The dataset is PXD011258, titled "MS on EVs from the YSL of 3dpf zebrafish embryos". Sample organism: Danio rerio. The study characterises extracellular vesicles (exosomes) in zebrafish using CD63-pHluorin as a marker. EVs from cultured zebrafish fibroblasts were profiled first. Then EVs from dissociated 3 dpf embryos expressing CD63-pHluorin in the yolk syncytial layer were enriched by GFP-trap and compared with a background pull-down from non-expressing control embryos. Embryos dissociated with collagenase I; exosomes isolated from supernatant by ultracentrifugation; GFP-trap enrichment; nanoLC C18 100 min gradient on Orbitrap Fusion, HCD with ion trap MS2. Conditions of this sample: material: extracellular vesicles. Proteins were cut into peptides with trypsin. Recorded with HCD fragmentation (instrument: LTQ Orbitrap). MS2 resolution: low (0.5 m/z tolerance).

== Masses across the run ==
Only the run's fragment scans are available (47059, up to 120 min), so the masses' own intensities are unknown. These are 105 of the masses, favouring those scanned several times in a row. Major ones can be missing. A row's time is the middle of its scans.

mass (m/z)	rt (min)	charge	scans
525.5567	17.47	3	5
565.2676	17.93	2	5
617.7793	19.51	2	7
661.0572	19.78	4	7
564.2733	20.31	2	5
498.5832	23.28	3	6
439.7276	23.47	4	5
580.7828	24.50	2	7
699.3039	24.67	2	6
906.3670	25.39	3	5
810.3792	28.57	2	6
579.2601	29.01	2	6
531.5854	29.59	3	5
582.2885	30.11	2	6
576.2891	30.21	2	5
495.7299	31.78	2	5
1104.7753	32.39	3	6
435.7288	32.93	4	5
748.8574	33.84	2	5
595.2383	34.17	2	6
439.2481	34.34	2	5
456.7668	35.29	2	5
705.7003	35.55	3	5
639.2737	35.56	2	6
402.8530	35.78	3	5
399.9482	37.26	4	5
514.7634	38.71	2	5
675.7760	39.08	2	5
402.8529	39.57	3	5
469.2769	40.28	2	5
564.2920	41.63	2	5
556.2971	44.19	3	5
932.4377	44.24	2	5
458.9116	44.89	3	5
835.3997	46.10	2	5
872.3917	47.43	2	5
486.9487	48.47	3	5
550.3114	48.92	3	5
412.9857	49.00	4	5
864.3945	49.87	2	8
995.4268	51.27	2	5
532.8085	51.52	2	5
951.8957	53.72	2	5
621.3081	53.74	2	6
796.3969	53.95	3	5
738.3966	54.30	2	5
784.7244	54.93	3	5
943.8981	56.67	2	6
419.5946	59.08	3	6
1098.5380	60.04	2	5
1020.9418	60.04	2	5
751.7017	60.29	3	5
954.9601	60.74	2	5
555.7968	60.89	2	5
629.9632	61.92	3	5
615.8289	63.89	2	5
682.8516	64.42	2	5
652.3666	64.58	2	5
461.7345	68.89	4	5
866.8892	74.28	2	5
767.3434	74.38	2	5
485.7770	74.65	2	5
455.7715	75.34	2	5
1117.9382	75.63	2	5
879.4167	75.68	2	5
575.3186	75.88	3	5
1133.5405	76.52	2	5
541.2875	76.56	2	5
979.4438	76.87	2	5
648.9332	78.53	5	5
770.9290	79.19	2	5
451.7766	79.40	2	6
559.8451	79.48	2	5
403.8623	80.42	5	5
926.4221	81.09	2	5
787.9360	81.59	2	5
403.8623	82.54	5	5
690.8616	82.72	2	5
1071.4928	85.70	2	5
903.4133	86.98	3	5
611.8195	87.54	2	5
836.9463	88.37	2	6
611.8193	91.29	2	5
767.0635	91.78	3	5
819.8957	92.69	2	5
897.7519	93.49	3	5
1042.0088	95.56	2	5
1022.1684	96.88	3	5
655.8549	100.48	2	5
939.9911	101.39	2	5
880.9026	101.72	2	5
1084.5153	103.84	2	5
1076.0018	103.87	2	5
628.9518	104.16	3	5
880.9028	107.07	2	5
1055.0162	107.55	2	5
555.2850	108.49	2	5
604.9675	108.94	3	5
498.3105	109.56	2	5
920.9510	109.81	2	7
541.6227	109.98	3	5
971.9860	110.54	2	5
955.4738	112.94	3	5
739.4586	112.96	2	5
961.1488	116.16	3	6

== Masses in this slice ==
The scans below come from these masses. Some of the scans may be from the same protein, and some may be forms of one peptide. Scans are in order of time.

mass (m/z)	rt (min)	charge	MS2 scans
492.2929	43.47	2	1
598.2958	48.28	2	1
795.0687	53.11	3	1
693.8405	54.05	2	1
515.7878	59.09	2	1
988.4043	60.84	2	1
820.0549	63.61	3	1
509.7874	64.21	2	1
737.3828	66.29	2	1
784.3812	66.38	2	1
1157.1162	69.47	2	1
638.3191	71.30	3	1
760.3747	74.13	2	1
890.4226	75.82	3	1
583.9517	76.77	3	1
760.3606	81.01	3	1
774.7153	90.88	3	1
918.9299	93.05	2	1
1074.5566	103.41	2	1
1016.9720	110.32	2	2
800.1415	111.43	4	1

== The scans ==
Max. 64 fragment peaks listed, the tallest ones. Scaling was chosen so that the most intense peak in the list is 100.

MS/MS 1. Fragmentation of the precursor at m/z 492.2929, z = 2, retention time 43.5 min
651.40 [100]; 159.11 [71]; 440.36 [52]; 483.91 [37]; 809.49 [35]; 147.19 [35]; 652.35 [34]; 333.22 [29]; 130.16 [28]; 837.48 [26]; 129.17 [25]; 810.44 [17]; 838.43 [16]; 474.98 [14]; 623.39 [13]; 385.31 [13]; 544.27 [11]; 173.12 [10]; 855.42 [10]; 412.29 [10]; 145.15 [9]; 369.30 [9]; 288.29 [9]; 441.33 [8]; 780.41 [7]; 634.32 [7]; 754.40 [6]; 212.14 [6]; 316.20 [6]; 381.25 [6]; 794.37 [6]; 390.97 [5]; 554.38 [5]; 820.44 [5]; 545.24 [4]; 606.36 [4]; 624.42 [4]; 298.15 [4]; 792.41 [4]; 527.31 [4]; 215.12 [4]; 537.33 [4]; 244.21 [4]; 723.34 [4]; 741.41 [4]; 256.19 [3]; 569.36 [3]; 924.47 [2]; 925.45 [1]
Ranked matches:
#1 RVLAPNWK: high, 99%
From: Small ribosomal subunit protein uS15 (rps13, Q6IMW6)
Fragment annotation: [(651.40, "b6+"), (159.11, "imm. W"), (440.36, "b4+"), (809.49, "a7+ or y7-H2O+"), (147.19, "y1+"), (652.35, "b6+ iso1"), (333.22, "y2+"), (130.16, "y1-NH3+"), (837.48, "b7+"), (129.17, "a1+ or y1-H2O+"), (838.43, "b7+ iso1"), (623.39, "a6+"), (544.27, "y4+"), (412.29, "a4+"), (369.30, "b3+"), (441.33, "b4+ iso1"), (634.32, "b6-NH3+"), (316.20, "y2-NH3+"), (820.44, "b7-NH3+"), (545.24, "y4+ iso1"), (527.31, "y4-NH3+"), (537.33, "b5+"), (256.19, "b2+")]

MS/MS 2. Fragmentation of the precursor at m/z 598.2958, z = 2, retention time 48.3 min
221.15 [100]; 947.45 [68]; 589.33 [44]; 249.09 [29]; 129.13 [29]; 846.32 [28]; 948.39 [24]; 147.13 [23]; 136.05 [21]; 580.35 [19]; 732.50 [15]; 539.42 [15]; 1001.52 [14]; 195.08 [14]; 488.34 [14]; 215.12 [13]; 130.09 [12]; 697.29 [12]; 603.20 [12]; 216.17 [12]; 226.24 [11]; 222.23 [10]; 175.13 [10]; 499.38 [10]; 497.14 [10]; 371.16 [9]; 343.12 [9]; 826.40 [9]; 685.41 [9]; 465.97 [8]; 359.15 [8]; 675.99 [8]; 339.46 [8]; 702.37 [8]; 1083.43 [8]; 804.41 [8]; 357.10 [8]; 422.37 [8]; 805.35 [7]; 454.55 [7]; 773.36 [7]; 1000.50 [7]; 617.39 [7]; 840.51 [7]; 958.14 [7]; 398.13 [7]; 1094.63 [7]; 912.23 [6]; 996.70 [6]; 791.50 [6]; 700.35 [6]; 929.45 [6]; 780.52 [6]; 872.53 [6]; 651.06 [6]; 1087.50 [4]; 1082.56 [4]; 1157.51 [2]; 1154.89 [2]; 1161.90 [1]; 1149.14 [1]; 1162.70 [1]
Ranked matches:
#1 TFTNEEDIVK: high, 99%
From: AP-3 complex subunit beta-2 isoform X1 (ap3b2, A0AC58IX37)
Fragment annotation: [(221.15, "a2+"), (947.45, "y8+"), (589.33, "p-H2O++"), (249.09, "b2+"), (129.13, "y1-H2O+"), (846.32, "y7+"), (948.39, "y8+ iso1"), (147.13, "y1+"), (732.50, "y6+"), (603.20, "y5+"), (359.15, "y3+"), (1094.63, "y9+"), (929.45, "y8-H2O+")]

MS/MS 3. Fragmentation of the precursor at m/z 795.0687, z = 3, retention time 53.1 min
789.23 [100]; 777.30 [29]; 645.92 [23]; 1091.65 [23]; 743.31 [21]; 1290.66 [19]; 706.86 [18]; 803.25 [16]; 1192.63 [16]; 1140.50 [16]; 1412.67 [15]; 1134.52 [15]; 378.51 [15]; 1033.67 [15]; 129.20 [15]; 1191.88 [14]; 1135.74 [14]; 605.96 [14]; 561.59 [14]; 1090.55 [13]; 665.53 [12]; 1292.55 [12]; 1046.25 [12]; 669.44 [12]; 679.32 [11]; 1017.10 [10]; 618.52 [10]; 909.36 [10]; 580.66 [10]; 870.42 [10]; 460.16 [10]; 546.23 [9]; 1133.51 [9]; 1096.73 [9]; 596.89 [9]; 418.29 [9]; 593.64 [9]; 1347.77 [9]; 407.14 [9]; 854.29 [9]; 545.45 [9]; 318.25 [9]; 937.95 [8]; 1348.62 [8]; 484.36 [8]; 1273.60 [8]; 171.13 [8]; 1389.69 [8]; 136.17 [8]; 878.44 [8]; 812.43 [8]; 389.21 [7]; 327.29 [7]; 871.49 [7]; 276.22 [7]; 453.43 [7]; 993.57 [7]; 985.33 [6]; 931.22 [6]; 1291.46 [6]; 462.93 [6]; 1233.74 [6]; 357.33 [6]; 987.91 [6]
Ranked matches:
#1 EAGMFVATQRTEGISTSDIITR: low, 40%
#2 something else: low, 60%
From: choline-phosphate cytidylyltransferase (pcyt1bb, A0A0R4IKK6), if the peptide is right
Fragment annotation: [(1091.65, "b10+"), (1192.63, "b11+"), (1191.88, "y11+"), (1292.55, "y12+"), (546.23, "b10++"), (484.36, "y4-H2O+"), (276.22, "y2+")]

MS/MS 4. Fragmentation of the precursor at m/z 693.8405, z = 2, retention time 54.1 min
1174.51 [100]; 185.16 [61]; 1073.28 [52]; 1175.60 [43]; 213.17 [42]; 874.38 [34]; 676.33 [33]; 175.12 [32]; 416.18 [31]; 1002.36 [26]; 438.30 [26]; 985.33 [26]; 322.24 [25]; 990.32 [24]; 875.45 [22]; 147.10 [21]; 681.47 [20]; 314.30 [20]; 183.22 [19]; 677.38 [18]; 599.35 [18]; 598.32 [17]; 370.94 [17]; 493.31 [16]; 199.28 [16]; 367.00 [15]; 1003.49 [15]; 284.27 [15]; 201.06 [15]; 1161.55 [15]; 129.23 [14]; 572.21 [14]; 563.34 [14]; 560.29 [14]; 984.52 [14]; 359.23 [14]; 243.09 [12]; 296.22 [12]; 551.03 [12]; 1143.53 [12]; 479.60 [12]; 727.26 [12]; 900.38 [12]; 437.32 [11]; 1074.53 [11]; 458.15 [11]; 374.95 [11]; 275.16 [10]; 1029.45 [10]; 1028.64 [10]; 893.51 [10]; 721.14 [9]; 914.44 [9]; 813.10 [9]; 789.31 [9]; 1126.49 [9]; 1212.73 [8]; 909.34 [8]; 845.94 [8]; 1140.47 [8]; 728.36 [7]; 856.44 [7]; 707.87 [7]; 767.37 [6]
Ranked matches:
#1 IVTAQFEC[Carbamidomethyl]YQK: high, 99%
From: Calcitonin gene-related peptide type 1 receptor (calcrla, Q68EK2)
Fragment annotation: [(1174.51, "y9+"), (185.16, "a2+"), (1175.60, "y9+ iso1"), (213.17, "b2+"), (874.38, "y6+"), (1002.36, "y7+"), (438.30, "y3+"), (875.45, "y6+ iso1"), (147.10, "y1+"), (314.30, "b3+"), (598.32, "y4+"), (1003.49, "y7+ iso1"), (296.22, "b3-H2O+"), (727.26, "y5+"), (275.16, "y2+"), (789.31, "b7+"), (856.44, "y6-H2O+")]

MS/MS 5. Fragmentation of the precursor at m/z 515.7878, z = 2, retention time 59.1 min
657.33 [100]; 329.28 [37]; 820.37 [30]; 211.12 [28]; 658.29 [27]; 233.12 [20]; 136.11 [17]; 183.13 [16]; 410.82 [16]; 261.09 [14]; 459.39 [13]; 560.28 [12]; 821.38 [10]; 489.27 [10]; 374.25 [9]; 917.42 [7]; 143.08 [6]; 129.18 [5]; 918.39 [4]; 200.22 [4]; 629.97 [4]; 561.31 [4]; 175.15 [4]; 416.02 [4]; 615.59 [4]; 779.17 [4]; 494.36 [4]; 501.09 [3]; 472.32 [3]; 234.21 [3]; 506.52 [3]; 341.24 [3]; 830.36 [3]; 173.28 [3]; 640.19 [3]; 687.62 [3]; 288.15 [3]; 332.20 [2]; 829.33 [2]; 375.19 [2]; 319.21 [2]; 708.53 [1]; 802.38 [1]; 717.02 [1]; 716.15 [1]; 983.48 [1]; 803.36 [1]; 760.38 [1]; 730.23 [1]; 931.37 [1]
Ranked matches:
#1 LPYPAGLSGR: high, 99%
From: Solute carrier family 3 member 2a (slc3a2a, F1QSI9)
Fragment annotation: [(657.33, "y7+"), (329.28, "y7++"), (820.37, "y8+"), (211.12, "b2+"), (658.29, "y7+ iso1"), (136.11, "imm. Y"), (183.13, "a2+"), (410.82, "y8++"), (459.39, "y9++"), (560.28, "y6+"), (821.38, "y8+ iso1"), (489.27, "y5+"), (374.25, "b3+"), (917.42, "y9+"), (918.39, "y9+ iso1"), (561.31, "y6+ iso1"), (175.15, "y1+"), (472.32, "y5-NH3+"), (375.19, "b3+ iso1"), (319.21, "y3+"), (802.38, "y8-H2O+")]

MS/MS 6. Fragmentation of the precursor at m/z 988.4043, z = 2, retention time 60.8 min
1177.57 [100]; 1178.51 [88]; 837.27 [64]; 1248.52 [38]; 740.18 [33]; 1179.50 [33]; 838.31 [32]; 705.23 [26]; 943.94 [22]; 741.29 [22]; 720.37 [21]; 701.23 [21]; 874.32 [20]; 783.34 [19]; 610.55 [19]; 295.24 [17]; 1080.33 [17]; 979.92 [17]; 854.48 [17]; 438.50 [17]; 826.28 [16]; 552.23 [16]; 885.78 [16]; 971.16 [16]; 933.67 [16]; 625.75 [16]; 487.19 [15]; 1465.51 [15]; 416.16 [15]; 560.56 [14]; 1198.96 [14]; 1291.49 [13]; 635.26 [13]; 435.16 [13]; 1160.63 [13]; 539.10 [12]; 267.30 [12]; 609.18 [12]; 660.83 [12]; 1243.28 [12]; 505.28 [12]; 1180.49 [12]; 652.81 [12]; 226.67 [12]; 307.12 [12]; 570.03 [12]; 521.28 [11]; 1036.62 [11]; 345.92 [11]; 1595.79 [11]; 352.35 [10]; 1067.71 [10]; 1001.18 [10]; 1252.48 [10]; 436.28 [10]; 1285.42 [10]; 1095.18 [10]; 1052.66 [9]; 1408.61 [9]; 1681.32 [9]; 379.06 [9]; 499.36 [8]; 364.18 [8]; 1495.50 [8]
Ranked matches:
#1 FFSEGC[Carbamidomethyl]APGADPTSNMC[Carbamidomethyl]K: high, 99%
From: Serotransferrin (tfa, B8JL43)
Fragment annotation: [(1177.57, "y11+"), (1178.51, "y11+ iso1"), (837.27, "y7+"), (1248.52, "y12+"), (740.18, "y6+"), (838.31, "y7+ iso1"), (295.24, "b2+"), (1080.33, "y10+"), (552.23, "y4+"), (1465.51, "y14+"), (267.30, "a2+"), (307.12, "y2+"), (1408.61, "y13+"), (364.18, "b3-H2O+")]

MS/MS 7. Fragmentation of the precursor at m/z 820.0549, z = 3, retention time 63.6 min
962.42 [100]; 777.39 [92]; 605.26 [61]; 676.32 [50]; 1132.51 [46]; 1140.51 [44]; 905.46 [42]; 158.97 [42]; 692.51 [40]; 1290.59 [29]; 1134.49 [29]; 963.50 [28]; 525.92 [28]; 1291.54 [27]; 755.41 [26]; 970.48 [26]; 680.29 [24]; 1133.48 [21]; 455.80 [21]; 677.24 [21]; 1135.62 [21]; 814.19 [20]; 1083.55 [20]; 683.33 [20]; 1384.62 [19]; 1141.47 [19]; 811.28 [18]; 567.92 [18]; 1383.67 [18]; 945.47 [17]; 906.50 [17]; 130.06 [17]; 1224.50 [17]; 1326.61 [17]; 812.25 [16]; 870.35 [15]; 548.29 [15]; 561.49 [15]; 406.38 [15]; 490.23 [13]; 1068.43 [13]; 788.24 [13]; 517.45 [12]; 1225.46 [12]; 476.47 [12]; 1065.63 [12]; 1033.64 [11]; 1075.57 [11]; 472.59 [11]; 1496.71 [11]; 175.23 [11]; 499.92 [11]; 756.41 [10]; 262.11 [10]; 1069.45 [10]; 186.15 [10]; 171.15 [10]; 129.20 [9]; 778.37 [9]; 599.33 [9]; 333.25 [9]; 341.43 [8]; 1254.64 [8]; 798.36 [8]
Ranked matches:
#1 LC[Carbamidomethyl]SGHQEASLGWGLGQTAGSQASR: high, 99%
From: Solute carrier family 3 member 2a (slc3a2a, F1QSI9)
Fragment annotation: [(962.42, "y10+"), (777.39, "y8+"), (605.26, "y6+"), (676.32, "y7+"), (1132.51, "y12+"), (1140.51, "b11+"), (905.46, "y9+"), (158.97, "imm. W"), (692.51, "b13++"), (963.50, "y10+ iso1"), (970.48, "b9+"), (1133.48, "y12+ iso1"), (677.24, "y7+ iso1"), (814.19, "p-H2O+++"), (1083.55, "b10+"), (683.33, "b6+"), (1141.47, "b11+ iso1"), (1383.67, "b13+"), (945.47, "y10-NH3+"), (906.50, "y9+ iso1"), (1326.61, "b12+"), (548.29, "y5+"), (1075.57, "y11+"), (1496.71, "b14+"), (175.23, "y1+"), (262.11, "y2+"), (778.37, "y8+ iso1"), (333.25, "y3+ or a3+")]

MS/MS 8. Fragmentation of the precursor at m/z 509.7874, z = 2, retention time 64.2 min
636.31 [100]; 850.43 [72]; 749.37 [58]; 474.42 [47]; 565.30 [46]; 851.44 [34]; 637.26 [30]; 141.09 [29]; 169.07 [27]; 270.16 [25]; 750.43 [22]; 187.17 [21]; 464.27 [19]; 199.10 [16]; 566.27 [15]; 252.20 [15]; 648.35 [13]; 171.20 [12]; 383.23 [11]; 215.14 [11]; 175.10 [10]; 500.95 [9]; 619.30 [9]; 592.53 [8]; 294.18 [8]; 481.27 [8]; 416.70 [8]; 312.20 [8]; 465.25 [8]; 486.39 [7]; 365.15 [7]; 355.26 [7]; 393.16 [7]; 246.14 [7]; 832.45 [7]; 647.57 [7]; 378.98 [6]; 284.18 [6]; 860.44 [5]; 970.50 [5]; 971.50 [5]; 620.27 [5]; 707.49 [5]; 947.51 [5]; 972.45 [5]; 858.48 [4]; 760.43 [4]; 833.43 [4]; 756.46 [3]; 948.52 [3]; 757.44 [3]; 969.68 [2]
Ranked matches:
#1 APTLATAFAR: high, 99%
From: Solute carrier family 43 member 2b isoform X1 (slc43a2b, A0ACD6B803)
Fragment annotation: [(636.31, "y6+"), (850.43, "y8+"), (749.37, "y7+"), (474.42, "y9++"), (565.30, "y5+"), (851.44, "y8+ iso1"), (637.26, "y6+ iso1"), (141.09, "a2+"), (169.07, "b2+"), (270.16, "b3+"), (750.43, "y7+ iso1"), (464.27, "y4+"), (566.27, "y5+ iso1"), (252.20, "b3-H2O+"), (383.23, "b4+"), (175.10, "y1+"), (500.95, "p-H2O++"), (619.30, "y6-NH3+"), (416.70, "y8-H2O++"), (465.25, "y4+ iso1"), (365.15, "b4-H2O+"), (355.26, "a4+"), (393.16, "y3+"), (246.14, "y2+"), (832.45, "y8-H2O+"), (947.51, "y9+"), (948.52, "y9+ iso1")]

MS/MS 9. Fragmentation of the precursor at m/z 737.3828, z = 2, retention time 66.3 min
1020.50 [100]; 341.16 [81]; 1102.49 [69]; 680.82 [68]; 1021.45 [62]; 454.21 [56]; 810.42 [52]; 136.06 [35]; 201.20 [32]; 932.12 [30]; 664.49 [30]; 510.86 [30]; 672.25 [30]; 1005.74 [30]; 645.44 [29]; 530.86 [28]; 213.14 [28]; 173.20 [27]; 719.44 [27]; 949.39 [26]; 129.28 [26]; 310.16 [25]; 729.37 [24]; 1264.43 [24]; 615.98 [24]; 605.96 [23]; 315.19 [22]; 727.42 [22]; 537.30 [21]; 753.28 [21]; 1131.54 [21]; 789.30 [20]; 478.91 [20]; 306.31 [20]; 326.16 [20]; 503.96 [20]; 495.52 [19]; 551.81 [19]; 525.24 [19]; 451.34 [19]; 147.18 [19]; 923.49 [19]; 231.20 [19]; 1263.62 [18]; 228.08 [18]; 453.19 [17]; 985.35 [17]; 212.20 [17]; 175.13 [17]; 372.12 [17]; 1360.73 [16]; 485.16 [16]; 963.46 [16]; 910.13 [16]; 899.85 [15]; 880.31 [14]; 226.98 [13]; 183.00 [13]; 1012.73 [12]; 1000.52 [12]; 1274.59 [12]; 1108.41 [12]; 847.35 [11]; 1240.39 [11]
Ranked matches:
#1 LPDQPIGLDSQYK: high, 99%
From: Origin recognition complex subunit 4 (orc4, F1QRE0)
Fragment annotation: [(1020.50, "y9+"), (680.82, "y12++"), (1021.45, "y9+ iso1"), (454.21, "b4+"), (810.42, "y7+"), (136.06, "imm. Y"), (664.49, "b6+"), (510.86, "y9++"), (949.39, "b9+"), (310.16, "y2+"), (753.28, "y6+"), (1131.54, "y10-NH3+"), (326.16, "b3+"), (525.24, "y4+"), (147.18, "y1+"), (923.49, "y8+"), (1263.62, "y11+"), (1360.73, "y12+")]

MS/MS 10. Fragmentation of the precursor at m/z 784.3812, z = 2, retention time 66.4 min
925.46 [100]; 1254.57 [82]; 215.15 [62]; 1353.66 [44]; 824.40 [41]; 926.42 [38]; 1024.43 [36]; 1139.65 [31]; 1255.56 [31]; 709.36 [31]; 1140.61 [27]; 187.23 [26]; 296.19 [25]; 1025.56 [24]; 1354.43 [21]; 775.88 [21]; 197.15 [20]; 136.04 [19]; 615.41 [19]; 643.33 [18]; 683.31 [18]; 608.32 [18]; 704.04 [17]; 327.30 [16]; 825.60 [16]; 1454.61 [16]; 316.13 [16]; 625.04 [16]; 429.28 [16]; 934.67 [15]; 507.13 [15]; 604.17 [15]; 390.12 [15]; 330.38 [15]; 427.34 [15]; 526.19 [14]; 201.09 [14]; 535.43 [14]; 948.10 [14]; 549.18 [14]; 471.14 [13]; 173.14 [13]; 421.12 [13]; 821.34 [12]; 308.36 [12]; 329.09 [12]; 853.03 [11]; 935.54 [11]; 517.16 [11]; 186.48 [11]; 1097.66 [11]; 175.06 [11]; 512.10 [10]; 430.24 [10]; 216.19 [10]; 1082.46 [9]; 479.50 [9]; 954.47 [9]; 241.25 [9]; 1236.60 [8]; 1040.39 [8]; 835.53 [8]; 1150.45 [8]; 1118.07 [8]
Ranked matches:
#1 LTVDDVTDTTC[Carbamidomethyl]SLK: high, 99%
From: Myosin-binding protein C, fast-type (mybpc2b, A0A8M1N4T5)
Fragment annotation: [(925.46, "y8+"), (1254.57, "y11+"), (215.15, "b2+"), (1353.66, "y12+"), (824.40, "y7+"), (926.42, "y8+ iso1"), (1024.43, "y9+"), (1139.65, "y10+"), (1255.56, "y11+ iso1"), (709.36, "y6+"), (1140.61, "y10+ iso1"), (187.23, "a2+"), (296.19, "b3-H2O+"), (1025.56, "y9+ iso1"), (197.15, "b2-H2O+"), (615.41, "a6+"), (643.33, "b6+"), (608.32, "y5+"), (1454.61, "y13+"), (429.28, "b4+"), (507.13, "y4+"), (526.19, "b5-H2O+"), (1236.60, "y11-H2O+")]

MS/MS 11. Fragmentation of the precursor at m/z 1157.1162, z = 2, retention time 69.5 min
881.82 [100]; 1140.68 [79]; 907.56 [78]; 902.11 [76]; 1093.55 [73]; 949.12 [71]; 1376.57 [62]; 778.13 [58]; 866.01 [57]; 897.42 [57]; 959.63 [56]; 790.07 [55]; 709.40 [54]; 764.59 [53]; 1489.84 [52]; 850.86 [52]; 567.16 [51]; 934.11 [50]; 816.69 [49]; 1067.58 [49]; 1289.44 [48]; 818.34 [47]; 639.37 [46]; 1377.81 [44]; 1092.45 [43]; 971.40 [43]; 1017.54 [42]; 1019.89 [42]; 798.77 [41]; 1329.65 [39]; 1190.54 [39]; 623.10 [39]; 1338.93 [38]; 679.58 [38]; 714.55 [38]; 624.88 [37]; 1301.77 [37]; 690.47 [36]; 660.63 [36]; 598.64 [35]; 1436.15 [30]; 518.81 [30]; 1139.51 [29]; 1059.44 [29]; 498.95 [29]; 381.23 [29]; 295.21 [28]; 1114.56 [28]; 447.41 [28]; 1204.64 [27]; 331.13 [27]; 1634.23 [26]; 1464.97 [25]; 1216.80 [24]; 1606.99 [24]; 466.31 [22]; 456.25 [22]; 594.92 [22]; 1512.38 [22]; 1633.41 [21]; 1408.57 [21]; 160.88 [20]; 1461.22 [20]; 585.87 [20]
Ranked matches: no reliable match

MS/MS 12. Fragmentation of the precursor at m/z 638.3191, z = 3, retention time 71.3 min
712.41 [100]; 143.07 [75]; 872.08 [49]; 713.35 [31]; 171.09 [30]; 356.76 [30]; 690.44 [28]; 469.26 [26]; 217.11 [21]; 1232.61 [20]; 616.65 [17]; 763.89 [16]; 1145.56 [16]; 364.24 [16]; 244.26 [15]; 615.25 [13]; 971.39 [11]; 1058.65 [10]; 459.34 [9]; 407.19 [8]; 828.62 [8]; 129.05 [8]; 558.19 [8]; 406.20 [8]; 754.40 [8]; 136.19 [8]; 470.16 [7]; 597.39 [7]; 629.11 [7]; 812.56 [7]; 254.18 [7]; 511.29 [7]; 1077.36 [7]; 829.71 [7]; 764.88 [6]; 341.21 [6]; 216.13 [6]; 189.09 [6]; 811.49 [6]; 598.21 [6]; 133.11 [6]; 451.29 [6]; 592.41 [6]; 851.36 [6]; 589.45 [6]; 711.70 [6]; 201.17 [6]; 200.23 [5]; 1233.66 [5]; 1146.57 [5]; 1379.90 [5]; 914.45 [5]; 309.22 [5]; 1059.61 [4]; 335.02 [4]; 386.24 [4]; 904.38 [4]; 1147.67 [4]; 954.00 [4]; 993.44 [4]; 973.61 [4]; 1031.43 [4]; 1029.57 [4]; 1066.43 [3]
Ranked matches:
#1 AVSEFFSSSC[Carbamidomethyl]VPGVSKPK: high, 99%
From: Serotransferrin (tfa, B8JL43)
Fragment annotation: [(712.41, "y7+"), (143.07, "a2+"), (872.08, "y16++"), (713.35, "y7+ iso1"), (171.09, "b2+"), (356.76, "y7++"), (690.44, "y13++"), (1232.61, "y12+"), (616.65, "y12++"), (763.89, "y14++"), (1145.56, "y11+"), (244.26, "y2+"), (615.25, "y6+"), (971.39, "y9+"), (1058.65, "y10+"), (459.34, "y4+"), (828.62, "y15++"), (129.05, "y1-H2O+"), (558.19, "y5+"), (597.39, "y6-H2O+"), (811.49, "y8+"), (592.41, "b11-H2O++"), (1233.66, "y12+ iso1"), (1146.57, "y11+ iso1"), (1059.61, "y10+ iso1")]

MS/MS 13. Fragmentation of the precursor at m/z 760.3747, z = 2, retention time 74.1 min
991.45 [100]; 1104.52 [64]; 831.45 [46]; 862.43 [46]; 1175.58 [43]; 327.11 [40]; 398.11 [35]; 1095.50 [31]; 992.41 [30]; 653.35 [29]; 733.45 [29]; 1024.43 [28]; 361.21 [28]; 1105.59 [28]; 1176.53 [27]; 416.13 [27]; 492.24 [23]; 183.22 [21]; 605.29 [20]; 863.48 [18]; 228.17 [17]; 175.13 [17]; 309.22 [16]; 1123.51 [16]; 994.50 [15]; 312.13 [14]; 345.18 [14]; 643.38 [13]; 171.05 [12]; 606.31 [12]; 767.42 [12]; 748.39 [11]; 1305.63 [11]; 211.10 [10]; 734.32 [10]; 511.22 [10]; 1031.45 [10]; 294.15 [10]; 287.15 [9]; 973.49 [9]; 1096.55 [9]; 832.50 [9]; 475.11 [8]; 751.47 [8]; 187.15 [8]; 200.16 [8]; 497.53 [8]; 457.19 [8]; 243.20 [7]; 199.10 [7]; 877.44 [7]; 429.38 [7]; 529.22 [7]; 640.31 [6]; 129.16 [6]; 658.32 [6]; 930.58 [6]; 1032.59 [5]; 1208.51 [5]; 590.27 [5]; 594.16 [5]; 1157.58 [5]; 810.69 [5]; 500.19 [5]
Ranked matches:
#1 ESQALEEQLMSVR: high, 99%
From: Uncharacterized protein LOC327541 (fi16e01, F1Q9S3)
Fragment annotation: [(991.45, "y8+"), (1104.52, "y9+"), (862.43, "y7+"), (1175.58, "y10+"), (327.11, "b3-H2O+"), (398.11, "b4-H2O+"), (992.41, "y8+ iso1"), (733.45, "y6+"), (361.21, "y3+"), (1105.59, "y9+ iso1"), (1176.53, "y10+ iso1"), (416.13, "b4+"), (492.24, "y4+"), (605.29, "y5+"), (863.48, "y7+ iso1"), (175.13, "y1+"), (345.18, "b3+"), (643.38, "y11-H2O++"), (734.32, "y6+ iso1"), (511.22, "b5-H2O+"), (973.49, "y8-H2O+"), (751.47, "p-H2O++"), (199.10, "b2-H2O+"), (529.22, "b5+"), (640.31, "b6-H2O+"), (658.32, "b6+"), (1157.58, "y10-H2O+")]

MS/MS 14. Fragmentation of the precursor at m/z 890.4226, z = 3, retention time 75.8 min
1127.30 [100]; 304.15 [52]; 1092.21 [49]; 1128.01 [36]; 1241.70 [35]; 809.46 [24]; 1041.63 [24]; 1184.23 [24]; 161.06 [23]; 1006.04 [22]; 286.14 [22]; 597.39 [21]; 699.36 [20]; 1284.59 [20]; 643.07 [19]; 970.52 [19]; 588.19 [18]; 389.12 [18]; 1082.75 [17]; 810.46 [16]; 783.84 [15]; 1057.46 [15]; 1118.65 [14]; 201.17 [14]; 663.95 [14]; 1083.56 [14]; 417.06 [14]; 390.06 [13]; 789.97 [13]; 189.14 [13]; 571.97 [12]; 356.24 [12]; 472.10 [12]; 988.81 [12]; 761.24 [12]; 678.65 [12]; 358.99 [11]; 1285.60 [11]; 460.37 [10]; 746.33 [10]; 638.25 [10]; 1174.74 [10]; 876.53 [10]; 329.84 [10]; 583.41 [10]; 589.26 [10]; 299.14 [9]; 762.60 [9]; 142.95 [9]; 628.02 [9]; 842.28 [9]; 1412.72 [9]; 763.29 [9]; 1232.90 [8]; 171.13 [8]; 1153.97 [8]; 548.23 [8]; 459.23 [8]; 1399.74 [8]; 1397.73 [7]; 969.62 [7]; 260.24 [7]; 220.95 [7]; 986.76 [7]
Ranked matches:
#1 STDIATAC[Carbamidomethyl]EHSVLDLSC[Carbamidomethyl]PDHTVIK: high, 99%
From: Novel rhamnose binding lectin precursor (si:dkeyp-98a7.9, A0A286YAC7)
Fragment annotation: [(1127.30, "y20++"), (304.15, "b3+"), (809.46, "y7+"), (161.06, "a2+"), (286.14, "b3-H2O+"), (597.39, "y5+"), (699.36, "y12++"), (1284.59, "y11+"), (643.07, "y11++"), (970.52, "b18-H2O++"), (1082.75, "y19-H2O++"), (810.46, "y7+ iso1"), (417.06, "b4+"), (189.14, "b2+"), (1285.60, "y11+ iso1"), (460.37, "y4+"), (1174.74, "y21-H2O++"), (628.02, "b12-H2O++"), (171.13, "b2-H2O+"), (1397.73, "y12+"), (969.62, "y8+"), (260.24, "y2+")]

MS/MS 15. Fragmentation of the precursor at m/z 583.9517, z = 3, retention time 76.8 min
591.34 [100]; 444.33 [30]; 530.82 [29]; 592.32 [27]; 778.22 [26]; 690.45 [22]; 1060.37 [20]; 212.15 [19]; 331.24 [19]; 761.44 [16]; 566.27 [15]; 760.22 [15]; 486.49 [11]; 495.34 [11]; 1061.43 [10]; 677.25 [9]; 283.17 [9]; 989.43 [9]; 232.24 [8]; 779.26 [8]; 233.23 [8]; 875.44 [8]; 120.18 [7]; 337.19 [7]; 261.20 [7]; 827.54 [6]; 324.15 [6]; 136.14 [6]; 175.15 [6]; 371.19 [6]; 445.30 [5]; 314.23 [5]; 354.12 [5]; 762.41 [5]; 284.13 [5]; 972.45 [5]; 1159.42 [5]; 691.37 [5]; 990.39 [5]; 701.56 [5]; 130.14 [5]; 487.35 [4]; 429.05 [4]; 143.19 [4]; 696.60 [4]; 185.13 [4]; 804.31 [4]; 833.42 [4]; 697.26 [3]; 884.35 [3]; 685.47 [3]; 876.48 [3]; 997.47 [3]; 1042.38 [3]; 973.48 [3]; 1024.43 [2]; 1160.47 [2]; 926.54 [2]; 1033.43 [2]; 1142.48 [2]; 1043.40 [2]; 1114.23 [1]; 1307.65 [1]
Ranked matches:
#1 DTHC[Carbamidomethyl]YTPNAVFIVGR: high, 99%
From: Novel rhamnose binding lectin precursor (si:dkeyp-98a7.9, A0A286YAC7)
Fragment annotation: [(591.34, "y5+"), (444.33, "y4+"), (530.82, "b9++"), (592.32, "y5+ iso1"), (778.22, "b6+"), (690.45, "y6+"), (1060.37, "b9+"), (331.24, "y3+"), (761.44, "y7+"), (760.22, "b13++ or b6-H2O+"), (486.49, "b8-H2O++ or y9++"), (495.34, "b8++"), (1061.43, "b9+ iso1"), (677.25, "b5+"), (989.43, "b8+"), (232.24, "y2+"), (779.26, "b6+ iso1"), (120.18, "imm. F"), (136.14, "imm. Y"), (175.15, "y1+"), (445.30, "y4+ iso1"), (314.23, "y3-NH3+"), (354.12, "b3+"), (762.41, "y7+ iso1"), (1159.42, "b10+"), (691.37, "y6+ iso1"), (990.39, "b8+ iso1"), (1042.38, "b9-H2O+"), (1160.47, "b10+ iso1"), (1142.48, "b10-NH3+")]

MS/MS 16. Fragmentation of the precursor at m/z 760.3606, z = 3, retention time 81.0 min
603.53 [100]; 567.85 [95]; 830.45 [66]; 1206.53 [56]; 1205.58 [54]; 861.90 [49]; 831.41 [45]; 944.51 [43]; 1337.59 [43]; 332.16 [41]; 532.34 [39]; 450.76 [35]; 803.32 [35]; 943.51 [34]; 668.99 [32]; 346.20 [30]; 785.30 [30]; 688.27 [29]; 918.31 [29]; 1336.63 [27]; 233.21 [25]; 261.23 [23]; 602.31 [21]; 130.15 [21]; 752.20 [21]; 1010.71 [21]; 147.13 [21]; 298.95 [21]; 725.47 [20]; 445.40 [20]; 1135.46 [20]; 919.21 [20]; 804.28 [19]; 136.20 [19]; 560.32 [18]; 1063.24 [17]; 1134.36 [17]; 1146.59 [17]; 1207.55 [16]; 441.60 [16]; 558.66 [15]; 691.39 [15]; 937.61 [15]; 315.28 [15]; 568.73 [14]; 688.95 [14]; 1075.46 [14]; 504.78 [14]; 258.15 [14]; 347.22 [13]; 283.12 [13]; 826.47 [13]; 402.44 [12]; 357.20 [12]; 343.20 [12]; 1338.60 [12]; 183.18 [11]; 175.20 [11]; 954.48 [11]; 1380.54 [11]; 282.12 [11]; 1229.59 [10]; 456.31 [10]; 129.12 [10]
Ranked matches:
#1 [Acetyl]-ADRDESSPYAAMLAAQDVAQK: very low, 30%
#2 something else: medium, 70%
From: Small ribosomal subunit protein uS11 (rps14, Q6PBW3), if the peptide is right
Fragment annotation: [(603.53, "b11++"), (567.85, "b10++"), (830.45, "y8+"), (1205.58, "b11+"), (831.41, "y8+ iso1"), (532.34, "b9++"), (450.76, "b8++"), (803.32, "b7+"), (943.51, "y9+"), (668.99, "b12++"), (346.20, "y3+"), (785.30, "b7-H2O+"), (688.27, "y6+ or a6+"), (918.31, "b17++"), (1336.63, "b12+"), (147.13, "y1+"), (725.47, "b13++"), (445.40, "y4+"), (804.28, "b7+ iso1"), (136.20, "imm. Y"), (560.32, "y5+"), (1134.36, "b10+"), (315.28, "b5++"), (258.15, "y2-NH3+"), (402.44, "b7++"), (357.20, "a3+"), (129.12, "y1-H2O+")]

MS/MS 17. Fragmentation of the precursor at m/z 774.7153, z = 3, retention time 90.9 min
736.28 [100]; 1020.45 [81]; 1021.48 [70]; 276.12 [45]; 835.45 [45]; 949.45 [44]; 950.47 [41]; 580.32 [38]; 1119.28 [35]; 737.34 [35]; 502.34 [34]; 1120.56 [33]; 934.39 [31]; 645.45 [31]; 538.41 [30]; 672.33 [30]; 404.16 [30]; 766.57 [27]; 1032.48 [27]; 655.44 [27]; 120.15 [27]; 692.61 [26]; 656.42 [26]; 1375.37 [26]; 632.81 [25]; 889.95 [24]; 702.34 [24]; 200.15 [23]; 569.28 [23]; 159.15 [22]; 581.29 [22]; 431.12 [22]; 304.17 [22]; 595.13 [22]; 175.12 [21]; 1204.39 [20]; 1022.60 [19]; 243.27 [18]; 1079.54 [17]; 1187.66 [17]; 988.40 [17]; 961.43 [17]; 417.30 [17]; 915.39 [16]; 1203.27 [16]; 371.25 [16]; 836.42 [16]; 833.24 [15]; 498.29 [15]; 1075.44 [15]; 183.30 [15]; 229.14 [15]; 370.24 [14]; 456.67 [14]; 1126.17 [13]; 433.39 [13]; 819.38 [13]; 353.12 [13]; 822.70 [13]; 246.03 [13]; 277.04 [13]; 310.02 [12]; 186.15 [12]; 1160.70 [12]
Ranked matches:
#1 FQQQLGMGNAQVANVGVFEER: high, 99%
From: Uncharacterized protein LOC327541 (fi16e01, F1Q9S3)
Fragment annotation: [(736.28, "y6+"), (1020.45, "y9+"), (276.12, "b2+"), (835.45, "y7+"), (949.45, "y8+"), (580.32, "y4+"), (737.34, "y6+ iso1"), (645.45, "b5+"), (538.41, "b10++"), (404.16, "b3+"), (120.15, "imm. F"), (702.34, "b6+"), (304.17, "y2+"), (175.12, "y1+"), (417.30, "b7++"), (836.42, "y7+ iso1"), (833.24, "b7+"), (1075.44, "b10+"), (822.70, "b16++")]

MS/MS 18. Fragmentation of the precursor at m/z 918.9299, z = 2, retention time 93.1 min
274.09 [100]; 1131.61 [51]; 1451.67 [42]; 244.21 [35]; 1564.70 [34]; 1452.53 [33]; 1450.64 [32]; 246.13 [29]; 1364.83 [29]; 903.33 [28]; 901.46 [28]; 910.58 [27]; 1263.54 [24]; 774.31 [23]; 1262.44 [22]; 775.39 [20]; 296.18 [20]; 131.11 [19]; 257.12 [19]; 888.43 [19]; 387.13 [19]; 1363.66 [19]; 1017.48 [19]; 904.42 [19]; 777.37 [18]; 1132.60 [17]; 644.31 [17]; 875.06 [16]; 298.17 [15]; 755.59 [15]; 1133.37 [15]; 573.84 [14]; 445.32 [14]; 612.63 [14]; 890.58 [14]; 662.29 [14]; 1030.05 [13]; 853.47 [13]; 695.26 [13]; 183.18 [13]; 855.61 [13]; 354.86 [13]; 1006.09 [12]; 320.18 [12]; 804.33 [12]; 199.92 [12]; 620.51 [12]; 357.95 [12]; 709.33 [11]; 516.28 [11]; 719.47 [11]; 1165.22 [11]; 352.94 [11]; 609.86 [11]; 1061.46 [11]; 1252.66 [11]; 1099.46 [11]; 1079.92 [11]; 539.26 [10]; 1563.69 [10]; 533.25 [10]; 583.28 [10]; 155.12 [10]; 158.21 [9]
Ranked matches:
#1 LC[Carbamidomethyl]LSTMDLELQC[Carbamidomethyl]EPK: high, 99%
From: Solute carrier family 43 member 2b isoform X1 (slc43a2b, A0ACD6B803)
Fragment annotation: [(274.09, "b2+"), (1131.61, "y9+"), (244.21, "y2+"), (1450.64, "y12+"), (246.13, "a2+"), (903.33, "y7+"), (774.31, "y6+"), (1262.44, "y10+"), (387.13, "b3+"), (1363.66, "y11+"), (904.42, "y7+ iso1"), (1132.60, "y9+ iso1"), (644.31, "y5-NH3+"), (516.28, "y4-NH3+"), (1563.69, "y13+"), (533.25, "y4+")]

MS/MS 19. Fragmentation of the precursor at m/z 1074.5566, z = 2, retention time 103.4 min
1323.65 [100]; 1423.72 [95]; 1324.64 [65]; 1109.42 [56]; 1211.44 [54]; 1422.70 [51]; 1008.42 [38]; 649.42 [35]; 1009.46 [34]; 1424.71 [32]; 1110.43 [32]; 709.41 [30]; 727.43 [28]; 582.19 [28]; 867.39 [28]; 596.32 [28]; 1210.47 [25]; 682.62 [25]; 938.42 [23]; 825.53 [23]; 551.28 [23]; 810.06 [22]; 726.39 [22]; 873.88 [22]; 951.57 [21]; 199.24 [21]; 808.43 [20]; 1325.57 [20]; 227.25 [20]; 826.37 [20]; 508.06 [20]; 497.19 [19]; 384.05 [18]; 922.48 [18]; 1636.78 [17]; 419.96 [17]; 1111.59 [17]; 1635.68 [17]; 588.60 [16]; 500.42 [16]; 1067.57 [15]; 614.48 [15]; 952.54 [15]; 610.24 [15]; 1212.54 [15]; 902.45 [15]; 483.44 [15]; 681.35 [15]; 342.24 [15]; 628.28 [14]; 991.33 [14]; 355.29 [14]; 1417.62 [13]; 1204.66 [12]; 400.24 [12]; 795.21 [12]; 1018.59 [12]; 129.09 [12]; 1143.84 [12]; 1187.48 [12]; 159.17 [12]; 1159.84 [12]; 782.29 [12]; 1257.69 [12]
Ranked matches:
#1 ILASGANVVLTTGGIDDMC[Carbamidomethyl]LK: high, 99%
From: T-complex protein 1 subunit alpha (tcp1, Q9W792)
Fragment annotation: [(1323.65, "y12+"), (1324.64, "y12+ iso1"), (1109.42, "y10+"), (1422.70, "y13+"), (1008.42, "y9+"), (1110.43, "y10+ iso1"), (709.41, "b8-NH3+"), (1210.47, "y11+"), (938.42, "b10+"), (825.53, "b9+"), (551.28, "y4+"), (726.39, "b8+"), (199.24, "a2+"), (808.43, "b9-NH3+"), (227.25, "b2+"), (1636.78, "y15+ iso1"), (1635.68, "y15+"), (610.24, "b7-NH3+"), (991.33, "y9-NH3+"), (129.09, "y1-H2O+")]

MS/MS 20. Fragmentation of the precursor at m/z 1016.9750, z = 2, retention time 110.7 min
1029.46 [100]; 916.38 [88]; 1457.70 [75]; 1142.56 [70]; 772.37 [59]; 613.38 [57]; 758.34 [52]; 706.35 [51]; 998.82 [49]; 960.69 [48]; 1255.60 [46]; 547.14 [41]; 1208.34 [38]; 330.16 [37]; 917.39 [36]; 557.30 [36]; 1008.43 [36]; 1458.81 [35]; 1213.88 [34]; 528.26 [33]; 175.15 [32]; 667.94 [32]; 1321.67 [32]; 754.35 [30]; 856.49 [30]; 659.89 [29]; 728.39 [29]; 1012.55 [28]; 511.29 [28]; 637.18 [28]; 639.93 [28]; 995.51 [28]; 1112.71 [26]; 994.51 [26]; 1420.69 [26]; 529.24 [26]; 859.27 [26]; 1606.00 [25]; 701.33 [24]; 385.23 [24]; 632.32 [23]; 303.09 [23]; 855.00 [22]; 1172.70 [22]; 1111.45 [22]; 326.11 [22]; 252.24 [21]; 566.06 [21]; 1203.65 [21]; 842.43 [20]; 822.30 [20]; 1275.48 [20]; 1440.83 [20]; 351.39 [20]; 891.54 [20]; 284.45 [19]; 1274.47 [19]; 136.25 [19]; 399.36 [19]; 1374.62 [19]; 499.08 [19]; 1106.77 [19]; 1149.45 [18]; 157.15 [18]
Ranked matches:
#1 TNC[Carbamidomethyl]TVSDLIIGNEYMFR: fairly high, 90%
From: Myosin-binding protein C, fast-type (mybpc2b, A0A8M1N4T5)
Fragment annotation: [(1029.46, "y8+"), (916.38, "y7+"), (1457.70, "y12+"), (1142.56, "y9+"), (1255.60, "y10+"), (917.39, "y7+ iso1"), (1008.43, "p-H2O++"), (1458.81, "y12+ iso1"), (175.15, "y1+"), (728.39, "y5-NH3+"), (859.27, "y6+"), (842.43, "y6-NH3+"), (136.25, "imm. Y"), (157.15, "y1-H2O+")]

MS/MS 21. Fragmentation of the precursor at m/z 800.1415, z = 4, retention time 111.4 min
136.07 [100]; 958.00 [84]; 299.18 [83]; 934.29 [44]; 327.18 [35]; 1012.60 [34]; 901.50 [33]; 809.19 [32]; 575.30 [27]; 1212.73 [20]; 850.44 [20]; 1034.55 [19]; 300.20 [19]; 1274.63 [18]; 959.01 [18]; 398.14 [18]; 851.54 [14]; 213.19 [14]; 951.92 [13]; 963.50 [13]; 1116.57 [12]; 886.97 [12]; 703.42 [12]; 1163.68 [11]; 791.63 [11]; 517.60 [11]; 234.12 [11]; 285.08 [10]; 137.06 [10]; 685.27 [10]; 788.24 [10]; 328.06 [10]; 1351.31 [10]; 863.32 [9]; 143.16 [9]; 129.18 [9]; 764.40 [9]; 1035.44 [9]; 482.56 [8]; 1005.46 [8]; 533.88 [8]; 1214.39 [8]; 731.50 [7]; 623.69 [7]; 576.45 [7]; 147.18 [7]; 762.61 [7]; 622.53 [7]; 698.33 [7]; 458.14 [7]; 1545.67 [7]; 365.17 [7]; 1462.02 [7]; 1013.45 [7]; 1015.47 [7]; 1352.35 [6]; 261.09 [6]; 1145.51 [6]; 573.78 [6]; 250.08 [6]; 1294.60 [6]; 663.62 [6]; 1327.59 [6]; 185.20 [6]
Ranked matches:
#1 YYAVNYPLRDGIDDESYEAIFKPIMSK: high, 99%
From: Histone deacetylase 1 (hdac1, A0A2R8QIW0)
Fragment annotation: [(136.07, "imm. Y"), (958.00, "y25+++"), (299.18, "a2+"), (934.29, "y24+++"), (327.18, "b2+"), (1012.60, "y26+++"), (901.50, "y23+++ or b23-H2O+++"), (809.19, "y21+++"), (575.30, "y5+"), (1212.73, "y21++"), (850.44, "y7+"), (1034.55, "y9+"), (398.14, "b3+"), (851.54, "y7+ iso1"), (963.50, "y8+"), (886.97, "y15++"), (703.42, "y6+"), (1163.68, "y10+"), (234.12, "y2+"), (1351.31, "y23++"), (863.32, "y22+++"), (1035.44, "y9+ iso1"), (482.56, "y8++"), (576.45, "y5+ iso1"), (147.18, "y1+"), (365.17, "y3+")]

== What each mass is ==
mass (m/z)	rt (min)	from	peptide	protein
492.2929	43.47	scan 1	RVLAPNWK	rps13
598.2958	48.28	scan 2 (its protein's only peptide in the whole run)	TFTNEEDIVK	ap3b2 (rests on one peptide)
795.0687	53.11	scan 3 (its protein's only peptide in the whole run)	EAGMFVATQRTEGISTSDIITR (only a guess)	pcyt1bb, if the peptide is right (rests on one peptide)
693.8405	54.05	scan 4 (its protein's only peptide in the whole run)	IVTAQFEC[Carbamidomethyl]YQK	calcrla (rests on one peptide)
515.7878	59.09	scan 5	LPYPAGLSGR	slc3a2a
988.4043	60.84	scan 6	FFSEGC[Carbamidomethyl]APGADPTSNMC[Carbamidomethyl]K	tfa
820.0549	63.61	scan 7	LC[Carbamidomethyl]SGHQEASLGWGLGQTAGSQASR	slc3a2a
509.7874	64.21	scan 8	APTLATAFAR	slc43a2b
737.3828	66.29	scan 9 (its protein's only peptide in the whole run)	LPDQPIGLDSQYK	orc4 (rests on one peptide)
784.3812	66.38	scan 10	LTVDDVTDTTC[Carbamidomethyl]SLK	mybpc2b
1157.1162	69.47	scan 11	not assigned	-
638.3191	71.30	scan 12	AVSEFFSSSC[Carbamidomethyl]VPGVSKPK	tfa
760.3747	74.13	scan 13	ESQALEEQLMSVR	fi16e01
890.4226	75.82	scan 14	STDIATAC[Carbamidomethyl]EHSVLDLSC[Carbamidomethyl]PDHTVIK	si:dkeyp-98a7.9
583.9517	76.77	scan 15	DTHC[Carbamidomethyl]YTPNAVFIVGR	si:dkeyp-98a7.9
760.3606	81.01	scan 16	[Acetyl]-ADRDESSPYAAMLAAQDVAQK (only a guess)	rps14, if the peptide is right
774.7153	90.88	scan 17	FQQQLGMGNAQVANVGVFEER	fi16e01
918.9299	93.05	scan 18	LC[Carbamidomethyl]LSTMDLELQC[Carbamidomethyl]EPK	slc43a2b
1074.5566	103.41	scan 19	ILASGANVVLTTGGIDDMC[Carbamidomethyl]LK	tcp1
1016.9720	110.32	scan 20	TNC[Carbamidomethyl]TVSDLIIGNEYMFR	mybpc2b
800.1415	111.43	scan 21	YYAVNYPLRDGIDDESYEAIFKPIMSK	hdac1

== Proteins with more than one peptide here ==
- Scans 5 and 7: 2 peptides of Solute carrier family 3 member 2a (slc3a2a, F1QSI9). These scans cover residues 288-297 and 305-328 of its 485 residues.
- Scans 6 and 12: 2 peptides of Serotransferrin (tfa, B8JL43). These scans cover residues 159-176 and 472-489 of its 673 residues.
- Scans 8 and 18: 2 peptides of Solute carrier family 43 member 2b isoform X1 (slc43a2b, A0ACD6B803). These scans cover residues 2-11 and 320-334 of its 598 residues.
- Scans 10 and 20: 2 peptides of Myosin-binding protein C, fast-type (mybpc2b, A0A8M1N4T5). These scans cover residues 708-721 and 954-970 of its 1111 residues.
- Scans 13 and 17: 2 peptides of Uncharacterized protein LOC327541 (fi16e01, F1Q9S3). These scans cover residues 78-98 and 258-270 of its 612 residues.
- Scans 14 and 15: 2 peptides of Novel rhamnose binding lectin precursor (si:dkeyp-98a7.9, A0A286YAC7). These scans cover residues 28-51 and 75-89 of its 128 residues.